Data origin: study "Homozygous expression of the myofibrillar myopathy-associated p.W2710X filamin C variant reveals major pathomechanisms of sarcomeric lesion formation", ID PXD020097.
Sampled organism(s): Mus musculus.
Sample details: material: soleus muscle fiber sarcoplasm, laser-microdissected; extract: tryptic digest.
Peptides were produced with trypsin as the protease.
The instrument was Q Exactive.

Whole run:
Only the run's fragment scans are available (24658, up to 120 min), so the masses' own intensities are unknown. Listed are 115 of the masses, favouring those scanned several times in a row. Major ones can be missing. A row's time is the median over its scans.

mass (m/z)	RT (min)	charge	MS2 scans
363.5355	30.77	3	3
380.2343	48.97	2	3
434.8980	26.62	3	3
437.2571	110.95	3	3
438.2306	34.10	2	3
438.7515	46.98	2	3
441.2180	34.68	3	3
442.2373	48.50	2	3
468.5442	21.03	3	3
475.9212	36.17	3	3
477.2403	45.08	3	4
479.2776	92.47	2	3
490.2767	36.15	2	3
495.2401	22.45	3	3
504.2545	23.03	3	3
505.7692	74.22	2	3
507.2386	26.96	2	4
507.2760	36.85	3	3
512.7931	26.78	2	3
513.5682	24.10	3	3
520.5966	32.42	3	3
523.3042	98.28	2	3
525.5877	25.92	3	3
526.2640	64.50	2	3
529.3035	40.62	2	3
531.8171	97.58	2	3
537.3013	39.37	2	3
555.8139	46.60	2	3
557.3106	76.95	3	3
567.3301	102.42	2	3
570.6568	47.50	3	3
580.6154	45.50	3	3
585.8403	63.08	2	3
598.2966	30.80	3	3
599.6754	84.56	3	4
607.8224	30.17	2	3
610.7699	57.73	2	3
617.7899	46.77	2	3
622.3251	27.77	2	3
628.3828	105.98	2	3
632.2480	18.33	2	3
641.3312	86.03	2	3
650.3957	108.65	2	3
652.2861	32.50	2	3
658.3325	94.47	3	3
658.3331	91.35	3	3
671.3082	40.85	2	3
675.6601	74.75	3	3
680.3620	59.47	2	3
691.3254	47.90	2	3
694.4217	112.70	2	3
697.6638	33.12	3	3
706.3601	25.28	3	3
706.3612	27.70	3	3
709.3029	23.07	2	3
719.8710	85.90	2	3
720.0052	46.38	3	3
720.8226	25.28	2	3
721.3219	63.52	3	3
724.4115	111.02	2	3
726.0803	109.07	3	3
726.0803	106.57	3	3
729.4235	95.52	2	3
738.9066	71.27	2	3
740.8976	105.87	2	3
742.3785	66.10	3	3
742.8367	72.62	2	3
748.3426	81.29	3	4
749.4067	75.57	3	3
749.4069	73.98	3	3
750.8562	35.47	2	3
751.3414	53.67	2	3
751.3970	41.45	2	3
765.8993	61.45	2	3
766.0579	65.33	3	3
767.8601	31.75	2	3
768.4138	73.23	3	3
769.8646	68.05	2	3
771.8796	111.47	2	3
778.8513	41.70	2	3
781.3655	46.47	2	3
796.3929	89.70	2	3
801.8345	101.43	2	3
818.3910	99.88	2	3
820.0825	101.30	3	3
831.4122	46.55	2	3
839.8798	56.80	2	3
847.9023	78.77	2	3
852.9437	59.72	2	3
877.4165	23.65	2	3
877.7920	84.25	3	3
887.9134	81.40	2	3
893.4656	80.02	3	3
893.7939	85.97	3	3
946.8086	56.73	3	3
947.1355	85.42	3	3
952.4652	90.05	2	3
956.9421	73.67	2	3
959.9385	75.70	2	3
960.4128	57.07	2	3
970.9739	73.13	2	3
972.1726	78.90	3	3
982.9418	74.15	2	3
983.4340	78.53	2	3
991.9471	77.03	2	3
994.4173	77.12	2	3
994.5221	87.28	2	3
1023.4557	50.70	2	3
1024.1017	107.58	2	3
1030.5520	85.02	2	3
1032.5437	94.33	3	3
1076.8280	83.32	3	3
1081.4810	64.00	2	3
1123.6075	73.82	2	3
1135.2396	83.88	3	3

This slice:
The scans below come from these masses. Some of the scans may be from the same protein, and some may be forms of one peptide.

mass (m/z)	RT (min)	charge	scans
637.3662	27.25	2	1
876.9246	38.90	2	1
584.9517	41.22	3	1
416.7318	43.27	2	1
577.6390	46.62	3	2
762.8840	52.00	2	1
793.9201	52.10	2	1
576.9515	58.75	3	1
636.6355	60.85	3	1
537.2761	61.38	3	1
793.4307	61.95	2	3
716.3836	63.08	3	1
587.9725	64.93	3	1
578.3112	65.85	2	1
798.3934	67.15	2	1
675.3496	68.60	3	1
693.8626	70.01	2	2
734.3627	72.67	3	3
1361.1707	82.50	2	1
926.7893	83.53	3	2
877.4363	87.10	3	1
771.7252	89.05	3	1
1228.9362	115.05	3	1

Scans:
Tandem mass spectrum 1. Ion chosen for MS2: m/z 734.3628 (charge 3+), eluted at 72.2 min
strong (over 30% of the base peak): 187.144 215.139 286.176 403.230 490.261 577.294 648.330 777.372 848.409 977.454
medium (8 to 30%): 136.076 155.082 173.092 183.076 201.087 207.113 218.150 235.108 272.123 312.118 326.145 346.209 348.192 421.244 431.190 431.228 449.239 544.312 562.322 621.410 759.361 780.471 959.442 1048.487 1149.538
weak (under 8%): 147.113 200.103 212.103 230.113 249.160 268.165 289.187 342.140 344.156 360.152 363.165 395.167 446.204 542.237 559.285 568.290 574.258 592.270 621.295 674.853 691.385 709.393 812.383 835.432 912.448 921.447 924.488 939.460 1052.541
Putative IDs:
#1 TLAYLFSGAQTAEAEASSGGAAK, probability 99%
Peak annotations: 136.076 is immonium Y, 147.113 is y1, 155.082 is int(TA-H2O), 173.092 is int(TA), 183.076 is int(AE-H2O), 187.144 is a2, 200.103 is int(AQ), 201.087 is int(AE), 207.113 is int(AY-CO), 212.103 is int(QT-H2O), 215.139 is b2, 218.150 is y2, 230.113 is int(QT), 235.108 is int(AY), 268.165 is b3-H2O, 272.123 is int(AEA), 286.176 is b3, 289.187 is y3, 344.156 is int(SGAQ), 346.209 is y4, 348.192 is int(LAY), 363.165 is int(FSGA), 403.230 is y5, 421.244 is a4, 431.228 is b4-H2O, 449.239 is b4, 490.261 is y6, 544.312 is b5-H2O, 559.285 is y7-H2O, 562.322 is b5, 577.294 is y7, 648.330 is y8, 691.385 is b6-H2O, 709.393 is b6, 759.361 is y9-H2O, 777.372 is y9, 835.432 is b8-H2O, 848.409 is y10, 924.488 is b9, 959.442 is y11-H2O, 977.454 is y11, 1048.487 is y12, 1052.541 is b10, 1149.538 is y13

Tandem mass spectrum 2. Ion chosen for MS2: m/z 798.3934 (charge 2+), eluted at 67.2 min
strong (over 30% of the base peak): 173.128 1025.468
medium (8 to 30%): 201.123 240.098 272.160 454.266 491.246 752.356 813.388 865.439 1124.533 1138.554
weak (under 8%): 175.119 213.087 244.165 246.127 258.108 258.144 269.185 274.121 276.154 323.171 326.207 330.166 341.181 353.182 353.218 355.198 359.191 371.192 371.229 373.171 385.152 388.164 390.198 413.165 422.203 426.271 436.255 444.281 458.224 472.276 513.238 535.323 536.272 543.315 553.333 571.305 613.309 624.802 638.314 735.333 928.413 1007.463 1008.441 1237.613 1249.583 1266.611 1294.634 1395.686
Putative IDs:
#1 SLEQLC[Carbamidomethyl]INFTNEK, probability 99%
Peak annotations: 173.128 is a2, 201.123 is b2, 240.098 is int(EQ-H2O), 246.127 is int(LC[Carbamidomethyl]-CO), 258.108 is int(EQ), 258.144 is y2-H2O, 274.121 is int(LC[Carbamidomethyl]), 276.154 is y2, 330.166 is b3, 353.182 is int(LEQ-H2O), 371.192 is int(LEQ), 373.171 is y3-NH3, 388.164 is int(C[Carbamidomethyl]IN), 390.198 is y3, 458.224 is b4, 491.246 is y4, 513.238 is y8^2, 543.315 is a5, 571.305 is b5, 624.802 is y10-H2O^2, 638.314 is y5, 735.333 is y6-NH3, 752.356 is y6, 865.439 is y7, 1007.463 is y8-H2O, 1008.441 is y8-NH3, 1025.468 is y8, 1138.554 is y9, 1249.583 is y10-NH3, 1266.611 is y10

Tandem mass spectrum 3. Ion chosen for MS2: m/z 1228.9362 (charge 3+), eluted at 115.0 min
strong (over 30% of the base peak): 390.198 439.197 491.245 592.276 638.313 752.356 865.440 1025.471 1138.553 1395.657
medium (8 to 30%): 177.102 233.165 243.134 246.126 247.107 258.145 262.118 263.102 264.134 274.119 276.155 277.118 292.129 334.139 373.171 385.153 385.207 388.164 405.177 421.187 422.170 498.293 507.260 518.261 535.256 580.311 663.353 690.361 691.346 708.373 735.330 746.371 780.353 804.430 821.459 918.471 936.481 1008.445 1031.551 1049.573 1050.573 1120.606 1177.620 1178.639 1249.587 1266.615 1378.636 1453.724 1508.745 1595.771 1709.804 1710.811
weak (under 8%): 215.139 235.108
Against scan 2, this peptide measures about 2089.01 Da heavier. Recurring here: that scan's y3, y4, y5, y6, y7, y8, y9 and y10.
Putative IDs:
#1 QYFIGVLDIAGFEIFDFNSLEQLC[Carbamidomethyl]INFTNEK, probability 99%
Peak annotations: 215.139 is int(EI-CO), 235.108 is int(FD-CO), 243.134 is int(EI), 246.126 is y4^2, 258.145 is y2-H2O, 262.118 is int(FN), 263.102 is int(FD), 264.134 is a2, 274.119 is b2-H2O, 276.155 is y2, 277.118 is int(FE), 292.129 is b2, 334.139 is int(GFE), 373.171 is y3-NH3, 385.207 is int(GVLD), 388.164 is int(C[Carbamidomethyl]IN), 390.198 is y3, 405.177 is int(AGFE), 421.187 is b3-H2O, 422.170 is b3-NH3, 439.197 is b3, 491.245 is y4, 535.256 is b4-NH3, 592.276 is b5-NH3, 638.313 is y5, 690.361 is b6-H2O, 691.346 is b6-NH3, 708.373 is b6, 735.330 is y6-NH3, 752.356 is y6, 804.430 is b7-NH3, 821.459 is b7, 865.440 is y7, 918.471 is b8-H2O, 936.481 is b8, 1008.445 is y8-NH3, 1025.471 is y8, 1031.551 is b9-H2O, 1049.573 is b9, 1050.573 is b9 M+1, 1120.606 is b10, 1138.553 is y9, 1177.620 is b11, 1249.587 is y10-NH3, 1266.615 is y10, 1378.636 is y11-NH3, 1395.657 is y11, 1453.724 is b13, 1508.745 is y12, 1595.771 is y13, 1709.804 is y14, 1710.811 is y14 M+1

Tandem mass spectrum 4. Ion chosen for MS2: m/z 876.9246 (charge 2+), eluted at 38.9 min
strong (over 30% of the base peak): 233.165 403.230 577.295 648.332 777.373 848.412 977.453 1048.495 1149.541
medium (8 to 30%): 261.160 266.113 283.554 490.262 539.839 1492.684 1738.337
Against scan 1, this peptide measures about 448.23 Da lighter. Shared peaks include that scan's y6, y7, y8, y9, y10, y11, y12 and y13. Shifted by that mass: scan 1's b6 to 261.160 (b2 here).
Putative IDs:
#1 LFSGAQTAEAEASSGGAAK, probability 99%
Peak annotations: 233.165 is a2, 261.160 is b2, 403.230 is y5, 490.262 is y6, 577.295 is y7, 648.332 is y8, 777.373 is y9, 848.412 is y10, 977.453 is y11, 1048.495 is y12, 1149.541 is y13, 1492.684 is y17

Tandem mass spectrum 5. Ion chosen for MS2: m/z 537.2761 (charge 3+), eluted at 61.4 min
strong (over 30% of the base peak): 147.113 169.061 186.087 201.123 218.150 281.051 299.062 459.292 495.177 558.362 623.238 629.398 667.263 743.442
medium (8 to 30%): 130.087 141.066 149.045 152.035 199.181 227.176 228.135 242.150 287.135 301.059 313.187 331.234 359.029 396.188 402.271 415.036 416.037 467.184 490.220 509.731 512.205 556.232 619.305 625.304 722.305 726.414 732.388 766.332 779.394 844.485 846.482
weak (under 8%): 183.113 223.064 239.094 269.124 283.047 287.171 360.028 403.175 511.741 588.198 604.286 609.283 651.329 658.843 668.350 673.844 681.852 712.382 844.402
Putative IDs:
#1 GQTVEQVTNAVGALAK + an aluminium ion in place of three protons (+23.958 Da) (site open), probability 90%
Peak annotations: 130.087 is y1-NH3, 147.113 is y1, 169.061 is b2-NH3, 186.087 is b2, 201.123 is y2-NH3, 218.150 is y2, 228.135 is int(QV), 242.150 is int(GAL), 269.124 is b3-H2O, 287.135 is b3, 313.187 is int(GALA), 331.234 is y3, 402.271 is y4, 459.292 is y5, 558.362 is y6, 629.398 is y7, 667.263 is b6, 726.414 is y8-NH3, 743.442 is y8, 766.332 is b7, 844.485 is y9

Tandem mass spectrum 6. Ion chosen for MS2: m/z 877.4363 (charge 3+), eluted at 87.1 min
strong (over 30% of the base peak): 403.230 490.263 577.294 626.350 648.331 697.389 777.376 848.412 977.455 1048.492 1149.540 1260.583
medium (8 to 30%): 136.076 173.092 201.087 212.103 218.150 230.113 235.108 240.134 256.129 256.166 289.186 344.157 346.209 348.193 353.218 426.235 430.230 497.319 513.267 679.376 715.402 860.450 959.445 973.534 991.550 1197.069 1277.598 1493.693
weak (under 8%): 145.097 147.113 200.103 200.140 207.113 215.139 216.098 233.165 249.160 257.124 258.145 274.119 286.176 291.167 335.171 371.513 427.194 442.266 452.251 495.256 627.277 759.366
Compared with scan 1, the neutral mass is about 429.22 Da heavier. Recurring here: that scan's y6, y7, y8, y9, y10, y11, y12 and y13. Shifted by that mass: that scan's b3 to 715.402 (b7 here), b5 to 991.550 (b9 here).
Putative IDs:
#1 SSVK[Formyl]TLAYLFSGAQTAEAEASSGGAAK, probability 90%
Peak annotations: 136.076 is immonium Y, 145.097 is y3^2, 147.113 is y1, 173.092 is int(TA), 200.103 is int(AQ), 200.140 is y2-H2O, 201.087 is int(AE), 207.113 is int(AY-CO), 212.103 is int(QT-H2O), 215.139 is int(TL), 216.098 is int(SGA), 218.150 is y2, 230.113 is int(QT), 235.108 is int(AY), 240.134 is int(K[Formyl]T-H2O), 256.129 is b3-H2O, 256.166 is int(VK[Formyl]), 257.124 is int(GAQ), 258.145 is int(K[Formyl]T), 286.176 is int(TLA), 289.186 is y3, 344.157 is int(SGAQ), 346.209 is y4, 348.193 is int(LAY), 403.230 is y5, 430.230 is b4, 442.266 is int(K[Formyl]TLA), 490.263 is y6, 513.267 is b5-H2O, 577.294 is y7, 626.350 is b6-H2O, 648.331 is y8, 697.389 is b7-H2O, 715.402 is b7, 759.366 is y9-H2O, 777.376 is y9, 848.412 is y10, 860.450 is b8-H2O, 959.445 is y11-H2O, 973.534 is b9-H2O, 977.455 is y11, 991.550 is b9, 1048.492 is y12, 1149.540 is y13, 1260.583 is y14-NH3, 1277.598 is y14

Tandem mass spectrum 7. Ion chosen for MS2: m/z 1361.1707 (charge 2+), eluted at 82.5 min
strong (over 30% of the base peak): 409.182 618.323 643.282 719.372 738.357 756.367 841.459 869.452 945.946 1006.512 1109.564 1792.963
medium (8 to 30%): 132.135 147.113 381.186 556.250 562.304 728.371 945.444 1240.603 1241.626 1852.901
Putative IDs:
#1 AEAHFSLIHYAGTVDYNITGWLDK, probability 99%
Peak annotations: 147.113 is y1, 381.186 is a4, 409.182 is b4, 556.250 is b5, 618.323 is y5, 643.282 is b6, 719.372 is y6, 728.371 is a7, 738.357 is b7-H2O, 756.367 is b7, 841.459 is a8, 869.452 is b8, 945.444 is b17^2, 1006.512 is b9, 1109.564 is y9, 1240.603 is b11, 1852.901 is y16

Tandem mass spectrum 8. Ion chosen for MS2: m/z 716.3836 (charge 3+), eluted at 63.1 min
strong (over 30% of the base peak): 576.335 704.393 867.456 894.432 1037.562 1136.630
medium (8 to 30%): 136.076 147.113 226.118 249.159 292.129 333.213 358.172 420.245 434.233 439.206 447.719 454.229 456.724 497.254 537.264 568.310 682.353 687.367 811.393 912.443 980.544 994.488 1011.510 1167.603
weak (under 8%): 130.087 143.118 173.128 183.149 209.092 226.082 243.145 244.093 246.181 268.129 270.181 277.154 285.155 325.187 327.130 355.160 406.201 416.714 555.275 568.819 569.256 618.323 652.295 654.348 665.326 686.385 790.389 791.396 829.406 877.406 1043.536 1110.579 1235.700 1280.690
Putative IDs:
#1 NKDPLNETVVGLYQK[Formyl]SSVK, probability 90%
Peak annotations: 130.087 is y1-NH3, 136.076 is immonium Y, 147.113 is y1, 226.082 is int(NE-H2O), 226.118 is b2-NH3, 243.145 is b2, 244.093 is int(NE), 246.181 is y2, 249.159 is int(LY-CO), 270.181 is int(VGL), 277.154 is int(LY), 285.155 is int(QK[Formyl]), 292.129 is int(YQ), 325.187 is int(PLN), 333.213 is y3, 358.172 is b3, 406.201 is b7^2, 420.245 is y4, 434.233 is y7^2, 447.719 is b8-H2O^2, 454.229 is int(PLNE), 456.724 is b8^2, 497.254 is b9-H2O^2, 555.275 is int(PLNET), 568.310 is b5, 568.819 is y10^2, 576.335 is y5, 654.348 is int(PLNETV), 665.326 is b6-NH3, 682.353 is b6, 686.385 is y6-H2O, 687.367 is y6-NH3, 704.393 is y6, 811.393 is b7, 867.456 is y7, 894.432 is b8-H2O, 912.443 is b8, 980.544 is y8, 994.488 is b9-NH3, 1011.510 is b9, 1037.562 is y9, 1110.579 is b10, 1136.630 is y10, 1167.603 is b11, 1235.700 is y11, 1280.690 is b12

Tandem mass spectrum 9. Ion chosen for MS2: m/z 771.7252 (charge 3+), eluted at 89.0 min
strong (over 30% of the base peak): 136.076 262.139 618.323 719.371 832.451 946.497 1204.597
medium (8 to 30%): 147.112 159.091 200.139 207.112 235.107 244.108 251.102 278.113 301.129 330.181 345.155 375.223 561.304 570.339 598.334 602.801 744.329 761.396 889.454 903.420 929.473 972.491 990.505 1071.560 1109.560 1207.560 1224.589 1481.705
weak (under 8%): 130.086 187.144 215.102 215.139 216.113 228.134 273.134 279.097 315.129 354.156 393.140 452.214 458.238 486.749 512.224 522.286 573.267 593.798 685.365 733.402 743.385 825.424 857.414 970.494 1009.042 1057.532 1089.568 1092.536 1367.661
Compared with scan 7, the neutral mass is about 408.17 Da lighter. The peaks in common include that scan's y1, y5, y6 and y9. Shifted by that mass: scan 7's b6 to 235.107 (b2 here), b9 to 598.334 (b5 here).
Putative IDs:
#1 FSLIHYAGTVDYNITGWLDK, probability 99%
Peak annotations: 130.086 is y1-NH3, 136.076 is immonium Y, 147.112 is y1, 159.091 is immonium W, 187.144 is int(IT-CO), 200.139 is int(NI-CO), 207.112 is a2, 215.102 is int(VD), 215.139 is int(IT), 216.113 is int(GW-CO), 228.134 is int(NI), 235.107 is b2, 244.108 is int(GW), 251.102 is int(DY-CO), 262.139 is y2, 273.134 is int(HY-CO), 278.113 is int(YN), 279.097 is int(DY), 301.129 is int(HY), 330.181 is b3-H2O, 345.155 is int(TGW), 375.223 is y3, 393.140 is int(DYN), 458.238 is int(ITGW), 486.749 is b9-H2O^2, 561.304 is y4, 570.339 is a5, 593.798 is b11-H2O^2, 598.334 is b5, 602.801 is b11^2, 618.323 is y5, 719.371 is y6, 733.402 is a6, 743.385 is b6-H2O, 761.396 is b6, 889.454 is b8, 929.473 is y8-NH3, 946.497 is y8, 972.491 is b9-H2O, 990.505 is b9, 1071.560 is b10-H2O, 1089.568 is b10, 1092.536 is y9-NH3, 1109.560 is y9, 1204.597 is b11, 1207.560 is y10-NH3, 1224.589 is y10, 1367.661 is b12, 1481.705 is b13

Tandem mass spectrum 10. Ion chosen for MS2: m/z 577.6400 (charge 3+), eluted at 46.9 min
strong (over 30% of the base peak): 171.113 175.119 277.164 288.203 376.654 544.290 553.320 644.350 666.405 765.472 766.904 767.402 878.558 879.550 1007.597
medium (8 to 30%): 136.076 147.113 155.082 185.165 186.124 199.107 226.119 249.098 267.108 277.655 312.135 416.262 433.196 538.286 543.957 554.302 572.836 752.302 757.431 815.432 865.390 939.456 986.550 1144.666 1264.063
Putative IDs:
#1 TPGAMEHELVLHQLR, probability 99%
Peak annotations: 155.082 is int(PG), 171.113 is a2, 175.119 is y1, 199.107 is b2, 226.119 is int(PGA), 249.098 is int(EH-H2O), 267.108 is int(EH), 277.164 is y4^2, 288.203 is y2, 416.262 is y3, 543.957 is y14^3, 553.320 is y4, 572.836 is y9^2, 666.405 is y5, 765.472 is y6, 766.904 is y13^2, 815.432 is y14^2, 878.558 is y7, 1007.597 is y8, 1144.666 is y9

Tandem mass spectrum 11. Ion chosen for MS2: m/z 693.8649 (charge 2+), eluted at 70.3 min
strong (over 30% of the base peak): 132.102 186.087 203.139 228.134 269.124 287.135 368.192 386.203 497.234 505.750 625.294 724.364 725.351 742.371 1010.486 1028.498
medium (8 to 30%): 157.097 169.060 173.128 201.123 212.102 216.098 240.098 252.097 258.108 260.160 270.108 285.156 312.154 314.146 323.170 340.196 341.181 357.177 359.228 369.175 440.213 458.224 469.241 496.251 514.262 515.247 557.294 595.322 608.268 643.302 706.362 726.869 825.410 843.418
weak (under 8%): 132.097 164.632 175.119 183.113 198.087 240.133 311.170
Putative IDs:
#1 GQTVEQVTNAVGAL, probability 99%
Peak annotations: 132.102 is y1, 157.097 is int(VG), 169.060 is b2-NH3, 173.128 is int(TV-CO), 183.113 is int(TV-H2O), 186.087 is b2, 198.087 is int(TN-H2O), 201.123 is int(TV), 203.139 is y2, 216.098 is int(TN), 228.134 is int(QV), 240.098 is int(EQ-H2O), 258.108 is int(EQ), 260.160 is y3, 269.124 is b3-H2O, 270.108 is b3-NH3, 285.156 is int(NAV), 287.135 is b3, 357.177 is int(VEQ), 359.228 is y4, 368.192 is b4-H2O, 369.175 is b4-NH3, 386.203 is b4, 458.224 is int(QTVE), 497.234 is b5-H2O, 515.247 is b5, 625.294 is b6-H2O, 643.302 is b6, 724.364 is b7-H2O, 725.351 is b7-NH3, 742.371 is b7, 825.410 is b8-H2O, 843.418 is b8, 1010.486 is b10-H2O, 1028.498 is b10

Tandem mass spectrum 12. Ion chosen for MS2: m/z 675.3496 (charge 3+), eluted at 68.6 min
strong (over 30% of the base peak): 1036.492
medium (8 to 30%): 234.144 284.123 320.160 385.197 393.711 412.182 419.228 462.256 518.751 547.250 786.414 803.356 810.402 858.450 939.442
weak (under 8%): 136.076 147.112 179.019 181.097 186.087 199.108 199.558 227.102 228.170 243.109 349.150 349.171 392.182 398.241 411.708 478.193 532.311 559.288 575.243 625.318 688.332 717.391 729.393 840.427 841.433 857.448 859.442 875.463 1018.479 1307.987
Putative IDs:
#1 YK[Formyl]VLNASAIPEGQYIDSK, probability 80%
#2 [Formyl]-YKVLNASAIPEGQYIDSK, probability 10%
The fragments leave the site open.
Peak annotations for the leading candidate: 136.076 is immonium Y, 147.112 is y1, 186.087 is int(NA), 199.108 is int(PE-CO), 227.102 is int(PE), 234.144 is y2, 284.123 is int(PEG), 320.160 is b2, 349.150 is int(GQY), 349.171 is y3, 392.182 is int(YID), 393.711 is b7-H2O^2, 398.241 is int(VLNA), 412.182 is int(PEGQ), 419.228 is b3, 462.256 is y4, 478.193 is int(EGQY), 518.751 is y9^2, 532.311 is b4, 575.243 is int(PEGQY), 625.318 is y5, 688.332 is int(PEGQYI), 717.391 is b6, 786.414 is b7-H2O, 810.402 is y7, 857.448 is b8-H2O, 875.463 is b8, 939.442 is y8, 1018.479 is y9-H2O, 1036.492 is y9

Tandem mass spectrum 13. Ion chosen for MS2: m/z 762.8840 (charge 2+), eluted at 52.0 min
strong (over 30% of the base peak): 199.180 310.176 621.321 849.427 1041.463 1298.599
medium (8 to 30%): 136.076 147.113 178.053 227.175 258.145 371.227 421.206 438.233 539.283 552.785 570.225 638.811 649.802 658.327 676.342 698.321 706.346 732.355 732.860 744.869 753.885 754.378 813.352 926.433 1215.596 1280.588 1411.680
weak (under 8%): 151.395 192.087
Putative IDs:
#1 LLGSIDIDHTQYK and a sodium ion in place of a proton (+21.982 Da), position not fixed by the fragments, probability 90%
Peak annotations: 136.076 is immonium Y, 147.113 is y1, 199.180 is a2, 227.175 is b2, 258.145 is int(LGS), 310.176 is y2, 371.227 is b4, 421.206 is y3-NH3, 438.233 is y3, 539.283 is y4, 649.802 is y11^2, 658.327 is y5-H2O, 676.342 is y5, 706.346 is y12^2, 753.885 is precursor-H2O^2, 754.378 is precursor-NH3^2, 813.352 is y6, 849.427 is b8, 926.433 is y7, 1041.463 is y8, 1215.596 is b11, 1280.588 is y11-H2O, 1298.599 is y11, 1411.680 is y12

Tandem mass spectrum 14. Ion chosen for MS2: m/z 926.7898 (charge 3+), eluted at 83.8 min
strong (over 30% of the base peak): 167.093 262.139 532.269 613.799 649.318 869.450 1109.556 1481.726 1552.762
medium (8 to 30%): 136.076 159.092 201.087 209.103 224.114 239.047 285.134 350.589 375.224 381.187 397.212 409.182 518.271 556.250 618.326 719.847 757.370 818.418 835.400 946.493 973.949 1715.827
Against scan 7, this peptide measures about 57.02 Da heavier. The peaks in common include that scan's b4, b5, b8, y5 and y9. Moved by the same mass, divided by the ion's charge: scan 7's b17^2 to 973.949.
Putative IDs:
#1 AEAHFSLIH[Carbamidomethyl]YAGTVDYNITGWLDK, probability 90%
Peak annotations: 136.076 is immonium Y, 159.092 is immonium W, 201.087 is b2, 209.103 is int(AH), 262.139 is y2, 285.134 is int(HF), 375.224 is y3, 381.187 is a4, 409.182 is b4, 532.269 is b9^2, 556.250 is b5, 613.799 is b10^2, 618.326 is y5, 649.318 is b11^2, 835.400 is b15^2, 869.450 is b8, 946.493 is y8, 973.949 is b17^2, 1109.556 is y9, 1481.726 is y13, 1552.762 is y14, 1715.827 is y15

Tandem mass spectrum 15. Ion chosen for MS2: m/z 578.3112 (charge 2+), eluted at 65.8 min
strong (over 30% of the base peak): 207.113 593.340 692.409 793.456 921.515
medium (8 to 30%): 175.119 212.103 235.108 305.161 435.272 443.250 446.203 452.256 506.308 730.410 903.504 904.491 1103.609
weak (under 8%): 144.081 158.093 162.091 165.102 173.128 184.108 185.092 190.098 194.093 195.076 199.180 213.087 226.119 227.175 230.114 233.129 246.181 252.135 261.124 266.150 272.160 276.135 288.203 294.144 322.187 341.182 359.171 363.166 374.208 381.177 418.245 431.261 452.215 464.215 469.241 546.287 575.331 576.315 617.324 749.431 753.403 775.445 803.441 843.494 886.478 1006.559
Putative IDs:
#1 SFQTVSALFR, probability 99%
Peak annotations: 158.093 is y1-NH3, 175.119 is y1, 207.113 is a2, 212.103 is int(QT-H2O), 230.114 is int(QT), 235.108 is b2, 272.160 is int(SAL), 276.135 is int(FQ), 305.161 is y2-NH3, 322.187 is y2, 363.166 is b3, 418.245 is y3-NH3, 435.272 is y3, 446.203 is b4-H2O, 452.256 is y8-H2O^2, 464.215 is b4, 506.308 is y4, 575.331 is y5-H2O, 576.315 is y5-NH3, 593.340 is y5, 692.409 is y6, 775.445 is y7-H2O, 793.456 is y7, 903.504 is y8-H2O, 904.491 is y8-NH3, 921.515 is y8

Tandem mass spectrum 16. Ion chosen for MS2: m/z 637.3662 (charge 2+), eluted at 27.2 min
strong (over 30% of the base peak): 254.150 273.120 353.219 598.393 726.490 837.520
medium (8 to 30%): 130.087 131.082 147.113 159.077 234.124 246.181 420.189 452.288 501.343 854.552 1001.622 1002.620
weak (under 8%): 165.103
Putative IDs:
#1 SANFQKPK[Formyl]VVK, probability 90%
Peak annotations: 130.087 is y1-NH3, 131.082 is a2, 147.113 is y1, 159.077 is b2, 246.181 is y2, 254.150 is int(PK[Formyl]), 273.120 is b3, 353.219 is int(PK[Formyl]V), 420.189 is b4, 452.288 is int(PK[Formyl]VV), 501.343 is y4, 598.393 is y5, 726.490 is y6, 837.520 is y7-NH3, 854.552 is y7, 1001.622 is y8, 1002.620 is y8 M+1

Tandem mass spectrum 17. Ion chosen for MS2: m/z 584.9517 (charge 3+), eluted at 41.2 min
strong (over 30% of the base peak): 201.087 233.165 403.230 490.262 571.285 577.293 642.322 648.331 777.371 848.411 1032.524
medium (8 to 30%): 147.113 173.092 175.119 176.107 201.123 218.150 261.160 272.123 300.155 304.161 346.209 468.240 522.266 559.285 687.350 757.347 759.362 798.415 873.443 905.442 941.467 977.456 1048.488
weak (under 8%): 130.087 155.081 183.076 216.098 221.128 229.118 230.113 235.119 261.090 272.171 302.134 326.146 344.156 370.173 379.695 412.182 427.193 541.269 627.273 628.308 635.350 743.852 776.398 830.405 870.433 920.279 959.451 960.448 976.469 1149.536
Same neutral mass as scan 4, at another charge, but 2 min later. The peaks in common include scan 4's y6, y7, y8, y9, y10, y11, y12 and y13.
Putative IDs:
#1 LFSGAQTAEAEASSGGAAK, probability 99%
Peak annotations: 130.087 is y1-NH3, 147.113 is y1, 155.081 is int(TA-H2O), 173.092 is int(TA), 183.076 is int(AE-H2O), 201.087 is int(AE), 201.123 is y2-NH3, 216.098 is int(SGA), 218.150 is y2, 230.113 is int(QT), 233.165 is a2, 261.160 is b2, 272.123 is int(AEA), 302.134 is int(TAE), 344.156 is int(SGAQ), 346.209 is y4, 403.230 is y5, 490.262 is y6, 559.285 is y7-H2O, 577.293 is y7, 648.331 is y8, 687.350 is b7-H2O, 759.362 is b8-NH3, 776.398 is b8, 777.371 is y9, 830.405 is y10-H2O, 848.411 is y10, 905.442 is b9, 959.451 is b10-NH3, 960.448 is b10-NH3 M+1, 976.469 is b10, 977.456 is y11, 1048.488 is y12, 1149.536 is y13

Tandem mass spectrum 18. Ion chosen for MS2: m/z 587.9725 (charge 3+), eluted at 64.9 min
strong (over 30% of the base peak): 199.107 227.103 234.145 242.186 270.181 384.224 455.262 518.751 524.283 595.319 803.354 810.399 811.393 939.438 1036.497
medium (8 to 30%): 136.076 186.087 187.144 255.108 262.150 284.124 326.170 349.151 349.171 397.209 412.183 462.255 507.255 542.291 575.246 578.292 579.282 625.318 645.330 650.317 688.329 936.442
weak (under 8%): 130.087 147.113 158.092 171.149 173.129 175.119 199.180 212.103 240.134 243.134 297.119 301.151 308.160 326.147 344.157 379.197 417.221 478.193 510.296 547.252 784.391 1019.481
Putative IDs:
#1 [Carbamidomethyl]-VLNASAIPEGQYIDSK, probability 75%
Peak annotations: 130.087 is y1-NH3, 136.076 is immonium Y, 147.113 is y1, 158.092 is int(NA-CO), 186.087 is int(NA), 199.107 is int(PE-CO), 227.103 is int(PE), 234.145 is y2, 242.186 is a2, 270.181 is b2, 284.124 is int(PEG), 344.157 is int(NASA), 349.151 is int(GQY), 349.171 is y3, 384.224 is b3, 397.209 is int(IPEG), 412.183 is int(PEGQ), 455.262 is b4, 462.255 is y4, 478.193 is int(EGQY), 518.751 is y9^2, 524.283 is b5-H2O, 542.291 is b5, 575.246 is int(PEGQY), 595.319 is b6-H2O, 625.318 is y5, 688.329 is int(PEGQYI), 810.399 is y7, 939.438 is y8, 1036.497 is y9

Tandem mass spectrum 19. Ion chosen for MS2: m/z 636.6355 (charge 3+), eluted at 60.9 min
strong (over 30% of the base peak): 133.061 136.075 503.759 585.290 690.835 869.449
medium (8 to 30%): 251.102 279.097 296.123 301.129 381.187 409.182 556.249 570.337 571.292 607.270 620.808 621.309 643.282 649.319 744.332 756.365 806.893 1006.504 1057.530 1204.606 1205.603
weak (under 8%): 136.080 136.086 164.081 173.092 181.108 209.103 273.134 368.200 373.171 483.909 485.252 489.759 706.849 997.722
Relative to scan 7, this peptide measures about 813.44 Da lighter. Recurring here: scan 7's b4, b5, b6, b7, b8 and b9. Shifted by that mass: scan 7's y9 to 296.123 (y2 here).
Putative IDs:
#1 AEAHFSLIHYAGTVDYN, probability 99%
Peak annotations: 133.061 is y1, 136.075 is immonium Y, 173.092 is a2, 181.108 is int(AH-CO), 209.103 is int(AH), 273.134 is int(HY-CO), 279.097 is y2-NH3, 296.123 is y2, 301.129 is int(HY), 373.171 is int(GTVD), 381.187 is a4, 409.182 is b4, 485.252 is int(HFSL), 503.759 is b9^2, 556.249 is b5, 585.290 is b10^2, 620.808 is b11^2, 621.309 is b11^2 M+1, 643.282 is b6, 649.319 is b12^2, 690.835 is b13-H2O^2, 756.365 is b7, 806.893 is b15^2, 869.449 is b8, 1006.504 is b9

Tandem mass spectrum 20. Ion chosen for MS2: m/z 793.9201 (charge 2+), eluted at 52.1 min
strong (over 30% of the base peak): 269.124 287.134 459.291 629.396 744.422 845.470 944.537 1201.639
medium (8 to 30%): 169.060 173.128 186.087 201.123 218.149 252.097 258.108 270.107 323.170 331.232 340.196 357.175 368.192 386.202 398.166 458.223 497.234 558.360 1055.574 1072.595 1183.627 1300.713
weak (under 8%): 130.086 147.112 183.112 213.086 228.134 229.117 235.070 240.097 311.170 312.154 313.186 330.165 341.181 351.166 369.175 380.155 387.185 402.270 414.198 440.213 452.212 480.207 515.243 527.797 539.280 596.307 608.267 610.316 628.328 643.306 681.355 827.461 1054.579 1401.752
Against scan 5, the neutral mass is about 22.98 Da lighter. Recurring here: that scan's b3, y1, y2, y3, y4, y5, y6 and y7.
Putative IDs:
#1 GQTVEQVTN[Deamidated]AVGALAK, probability 99%
Peak annotations: 130.086 is y1-NH3, 147.112 is y1, 169.060 is b2-NH3, 186.087 is b2, 201.123 is y2-NH3, 218.149 is y2, 228.134 is int(QV), 229.117 is int(VE), 240.097 is int(EQ-H2O), 258.108 is int(EQ), 269.124 is b3-H2O, 270.107 is b3-NH3, 287.134 is b3, 312.154 is int(TVE-H2O), 313.186 is int(GALA), 330.165 is int(TVE), 331.232 is y3, 357.175 is int(VEQ), 368.192 is b4-H2O, 369.175 is b4-NH3, 386.202 is b4, 387.185 is int(VTN[Deamidated]A), 402.270 is y4, 458.223 is int(QTVE), 459.291 is y5, 497.234 is b5-H2O, 515.243 is b5, 527.797 is y11-H2O^2, 558.360 is y6, 629.396 is y7, 643.306 is b6, 744.422 is y8, 827.461 is y9-H2O, 845.470 is y9, 944.537 is y10, 1054.579 is y11-H2O, 1055.574 is y11-NH3, 1072.595 is y11, 1183.627 is y12-H2O, 1201.639 is y12, 1300.713 is y13, 1401.752 is y14

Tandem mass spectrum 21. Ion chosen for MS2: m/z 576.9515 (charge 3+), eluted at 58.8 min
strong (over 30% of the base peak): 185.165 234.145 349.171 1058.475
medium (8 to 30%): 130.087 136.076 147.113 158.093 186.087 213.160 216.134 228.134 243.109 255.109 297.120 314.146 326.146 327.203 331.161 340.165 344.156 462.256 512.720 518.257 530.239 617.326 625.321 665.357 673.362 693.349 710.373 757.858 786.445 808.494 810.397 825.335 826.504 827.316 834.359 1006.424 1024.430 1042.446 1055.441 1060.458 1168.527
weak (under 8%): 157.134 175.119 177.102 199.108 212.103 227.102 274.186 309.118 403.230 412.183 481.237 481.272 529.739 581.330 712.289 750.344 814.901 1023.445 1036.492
Putative IDs:
#1 VLNASAIPEGQYIDSK + an aluminium ion in place of three protons (+23.958 Da) (site open), probability 90%
Peak annotations: 130.087 is y1-NH3, 136.076 is immonium Y, 147.113 is y1, 158.093 is int(NA-CO), 185.165 is a2, 186.087 is int(NA), 213.160 is b2, 216.134 is y2-H2O, 228.134 is int(LN), 234.145 is y2, 327.203 is b3, 331.161 is y3-H2O, 344.156 is int(NASA), 349.171 is y3, 462.256 is y4, 625.321 is y5, 712.289 is int(PE[Cation:Al]GQYI), 810.397 is y7, 1042.446 is y9-H2O, 1060.458 is y9

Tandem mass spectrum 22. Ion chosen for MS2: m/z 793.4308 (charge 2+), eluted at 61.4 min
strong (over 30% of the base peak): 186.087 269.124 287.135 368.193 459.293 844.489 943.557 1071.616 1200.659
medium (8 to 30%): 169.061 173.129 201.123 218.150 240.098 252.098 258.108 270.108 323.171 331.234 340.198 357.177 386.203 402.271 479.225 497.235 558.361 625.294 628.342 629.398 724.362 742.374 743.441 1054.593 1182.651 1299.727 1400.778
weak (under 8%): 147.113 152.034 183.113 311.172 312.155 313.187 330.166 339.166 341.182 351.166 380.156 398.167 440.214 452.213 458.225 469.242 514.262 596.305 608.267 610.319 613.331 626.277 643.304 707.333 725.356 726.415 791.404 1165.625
Relative to scan 20, the neutral mass is about 0.98 Da lighter. Recurring here: that scan's b6, y1, y2, y3, y4, y5, y6 and y7. Moved by the same mass: that scan's y8 to 743.441, y9 to 844.489, y10 to 943.557, y11 to 1071.616, y12 to 1200.659.
Putative IDs:
#1 GQTVEQVTNAVGALAK, probability 99%
Peak annotations: 147.113 is y1, 169.061 is b2-NH3, 186.087 is b2, 201.123 is y2-NH3, 218.150 is y2, 240.098 is int(EQ-H2O), 258.108 is int(EQ), 269.124 is b3-H2O, 270.108 is b3-NH3, 287.135 is b3, 312.155 is int(TVE-H2O), 313.187 is int(GALA), 330.166 is int(TVE), 331.234 is y3, 339.166 is int(VEQ-H2O), 357.177 is int(VEQ), 368.193 is b4-H2O, 386.203 is b4, 402.271 is y4, 458.225 is int(QTVE), 459.293 is y5, 497.235 is b5-H2O, 558.361 is y6, 625.294 is b6-H2O, 626.277 is b6-NH3, 629.398 is y7, 643.304 is b6, 724.362 is b7-H2O, 726.415 is y8-NH3, 742.374 is b7, 743.441 is y8, 844.489 is y9, 943.557 is y10, 1054.593 is y11-NH3, 1071.616 is y11, 1182.651 is y12-H2O, 1200.659 is y12, 1299.727 is y13, 1400.778 is y14

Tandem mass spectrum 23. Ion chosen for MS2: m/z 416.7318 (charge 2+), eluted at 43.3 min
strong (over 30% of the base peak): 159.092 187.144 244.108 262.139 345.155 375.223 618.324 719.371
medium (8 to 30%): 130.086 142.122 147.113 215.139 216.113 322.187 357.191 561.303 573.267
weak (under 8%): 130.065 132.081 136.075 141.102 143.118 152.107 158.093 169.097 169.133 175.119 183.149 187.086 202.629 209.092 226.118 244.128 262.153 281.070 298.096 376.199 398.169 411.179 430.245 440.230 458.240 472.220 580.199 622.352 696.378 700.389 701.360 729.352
Relative to scan 9, the neutral mass is about 1480.70 Da lighter. Shared peaks include that scan's y1, y2, y3, y4, y5 and y6.
Putative IDs:
#1 ITGWLDK, probability 99%
Peak annotations: 130.086 is y1-NH3, 147.113 is y1, 159.092 is immonium W, 187.144 is a2, 215.139 is b2, 216.113 is int(GW-CO), 244.108 is int(GW), 244.128 is y2-H2O, 262.139 is y2, 345.155 is int(TGW), 357.191 is int(GWL), 375.223 is y3, 430.245 is a4, 440.230 is b4-H2O, 458.240 is b4, 472.220 is int(GWLD), 561.303 is y4, 618.324 is y5, 701.360 is y6-H2O, 719.371 is y6

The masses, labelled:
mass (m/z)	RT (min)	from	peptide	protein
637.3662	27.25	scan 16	SANFQKPK[Formyl]VVK	Myh2
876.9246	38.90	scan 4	LFSGAQTAEAEASSGGAAK	Myh2
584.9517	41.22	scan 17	LFSGAQTAEAEASSGGAAK	Myh2
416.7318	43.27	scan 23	ITGWLDK	Myh2 (or a close relative)
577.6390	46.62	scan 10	TPGAMEHELVLHQLR	Myh2 (or a close relative)
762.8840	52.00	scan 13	LLGSIDIDHTQYK + a sodium ion in place of a proton (+21.982 Da) (site open)	Myh2 (or a close relative)
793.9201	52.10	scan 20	GQTVEQVTN[Deamidated]AVGALAK	Myh2
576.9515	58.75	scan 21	VLNASAIPEGQYIDSK with an aluminium ion in place of three protons (+23.958 Da); the site is not settled	Myh2
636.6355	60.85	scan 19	AEAHFSLIHYAGTVDYN	Myh2
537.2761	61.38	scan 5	GQTVEQVTNAVGALAK with an aluminium ion in place of three protons (+23.958 Da); the site is not settled	Myh2
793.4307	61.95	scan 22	GQTVEQVTNAVGALAK	Myh2
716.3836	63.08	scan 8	NKDPLNETVVGLYQK[Formyl]SSVK	Myh2
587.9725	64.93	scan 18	[Carbamidomethyl]-VLNASAIPEGQYIDSK (uncertain)	Myh2, if the peptide is right
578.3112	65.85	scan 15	SFQTVSALFR	Myh2 (or a close relative)
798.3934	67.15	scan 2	SLEQLC[Carbamidomethyl]INFTNEK	Myh2 (or a close relative)
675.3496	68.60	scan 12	YK[Formyl]VLNASAIPEGQYIDSK (site uncertain)	Myh2
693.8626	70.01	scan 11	GQTVEQVTNAVGAL	Myh2
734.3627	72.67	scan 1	TLAYLFSGAQTAEAEASSGGAAK	Myh2
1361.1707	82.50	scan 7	AEAHFSLIHYAGTVDYNITGWLDK	Myh2
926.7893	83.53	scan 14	AEAHFSLIH[Carbamidomethyl]YAGTVDYNITGWLDK	Myh2
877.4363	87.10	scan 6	SSVK[Formyl]TLAYLFSGAQTAEAEASSGGAAK	Myh2
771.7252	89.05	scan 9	FSLIHYAGTVDYNITGWLDK	Myh2
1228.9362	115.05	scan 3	QYFIGVLDIAGFEIFDFNSLEQLC[Carbamidomethyl]INFTNEK	Myh2 (or a close relative)

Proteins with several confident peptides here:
- Scans 1, 2, 3, 4, 5, 6, 7, 8, 9, 10, 11, 12, 13, 14, 15, 16, 17, 19, 20, 21, 22 and 23: 18 peptides of Myosin-2 (Myh2, G3UW82). These scans cover residues 417-432, 457-487, 563-573, 576-641, 650-659, 687-701, 729-746 and 752-764 of its 1942 residues. 6 of the peptides could also come from a close relative. Scan 18 may belong here too.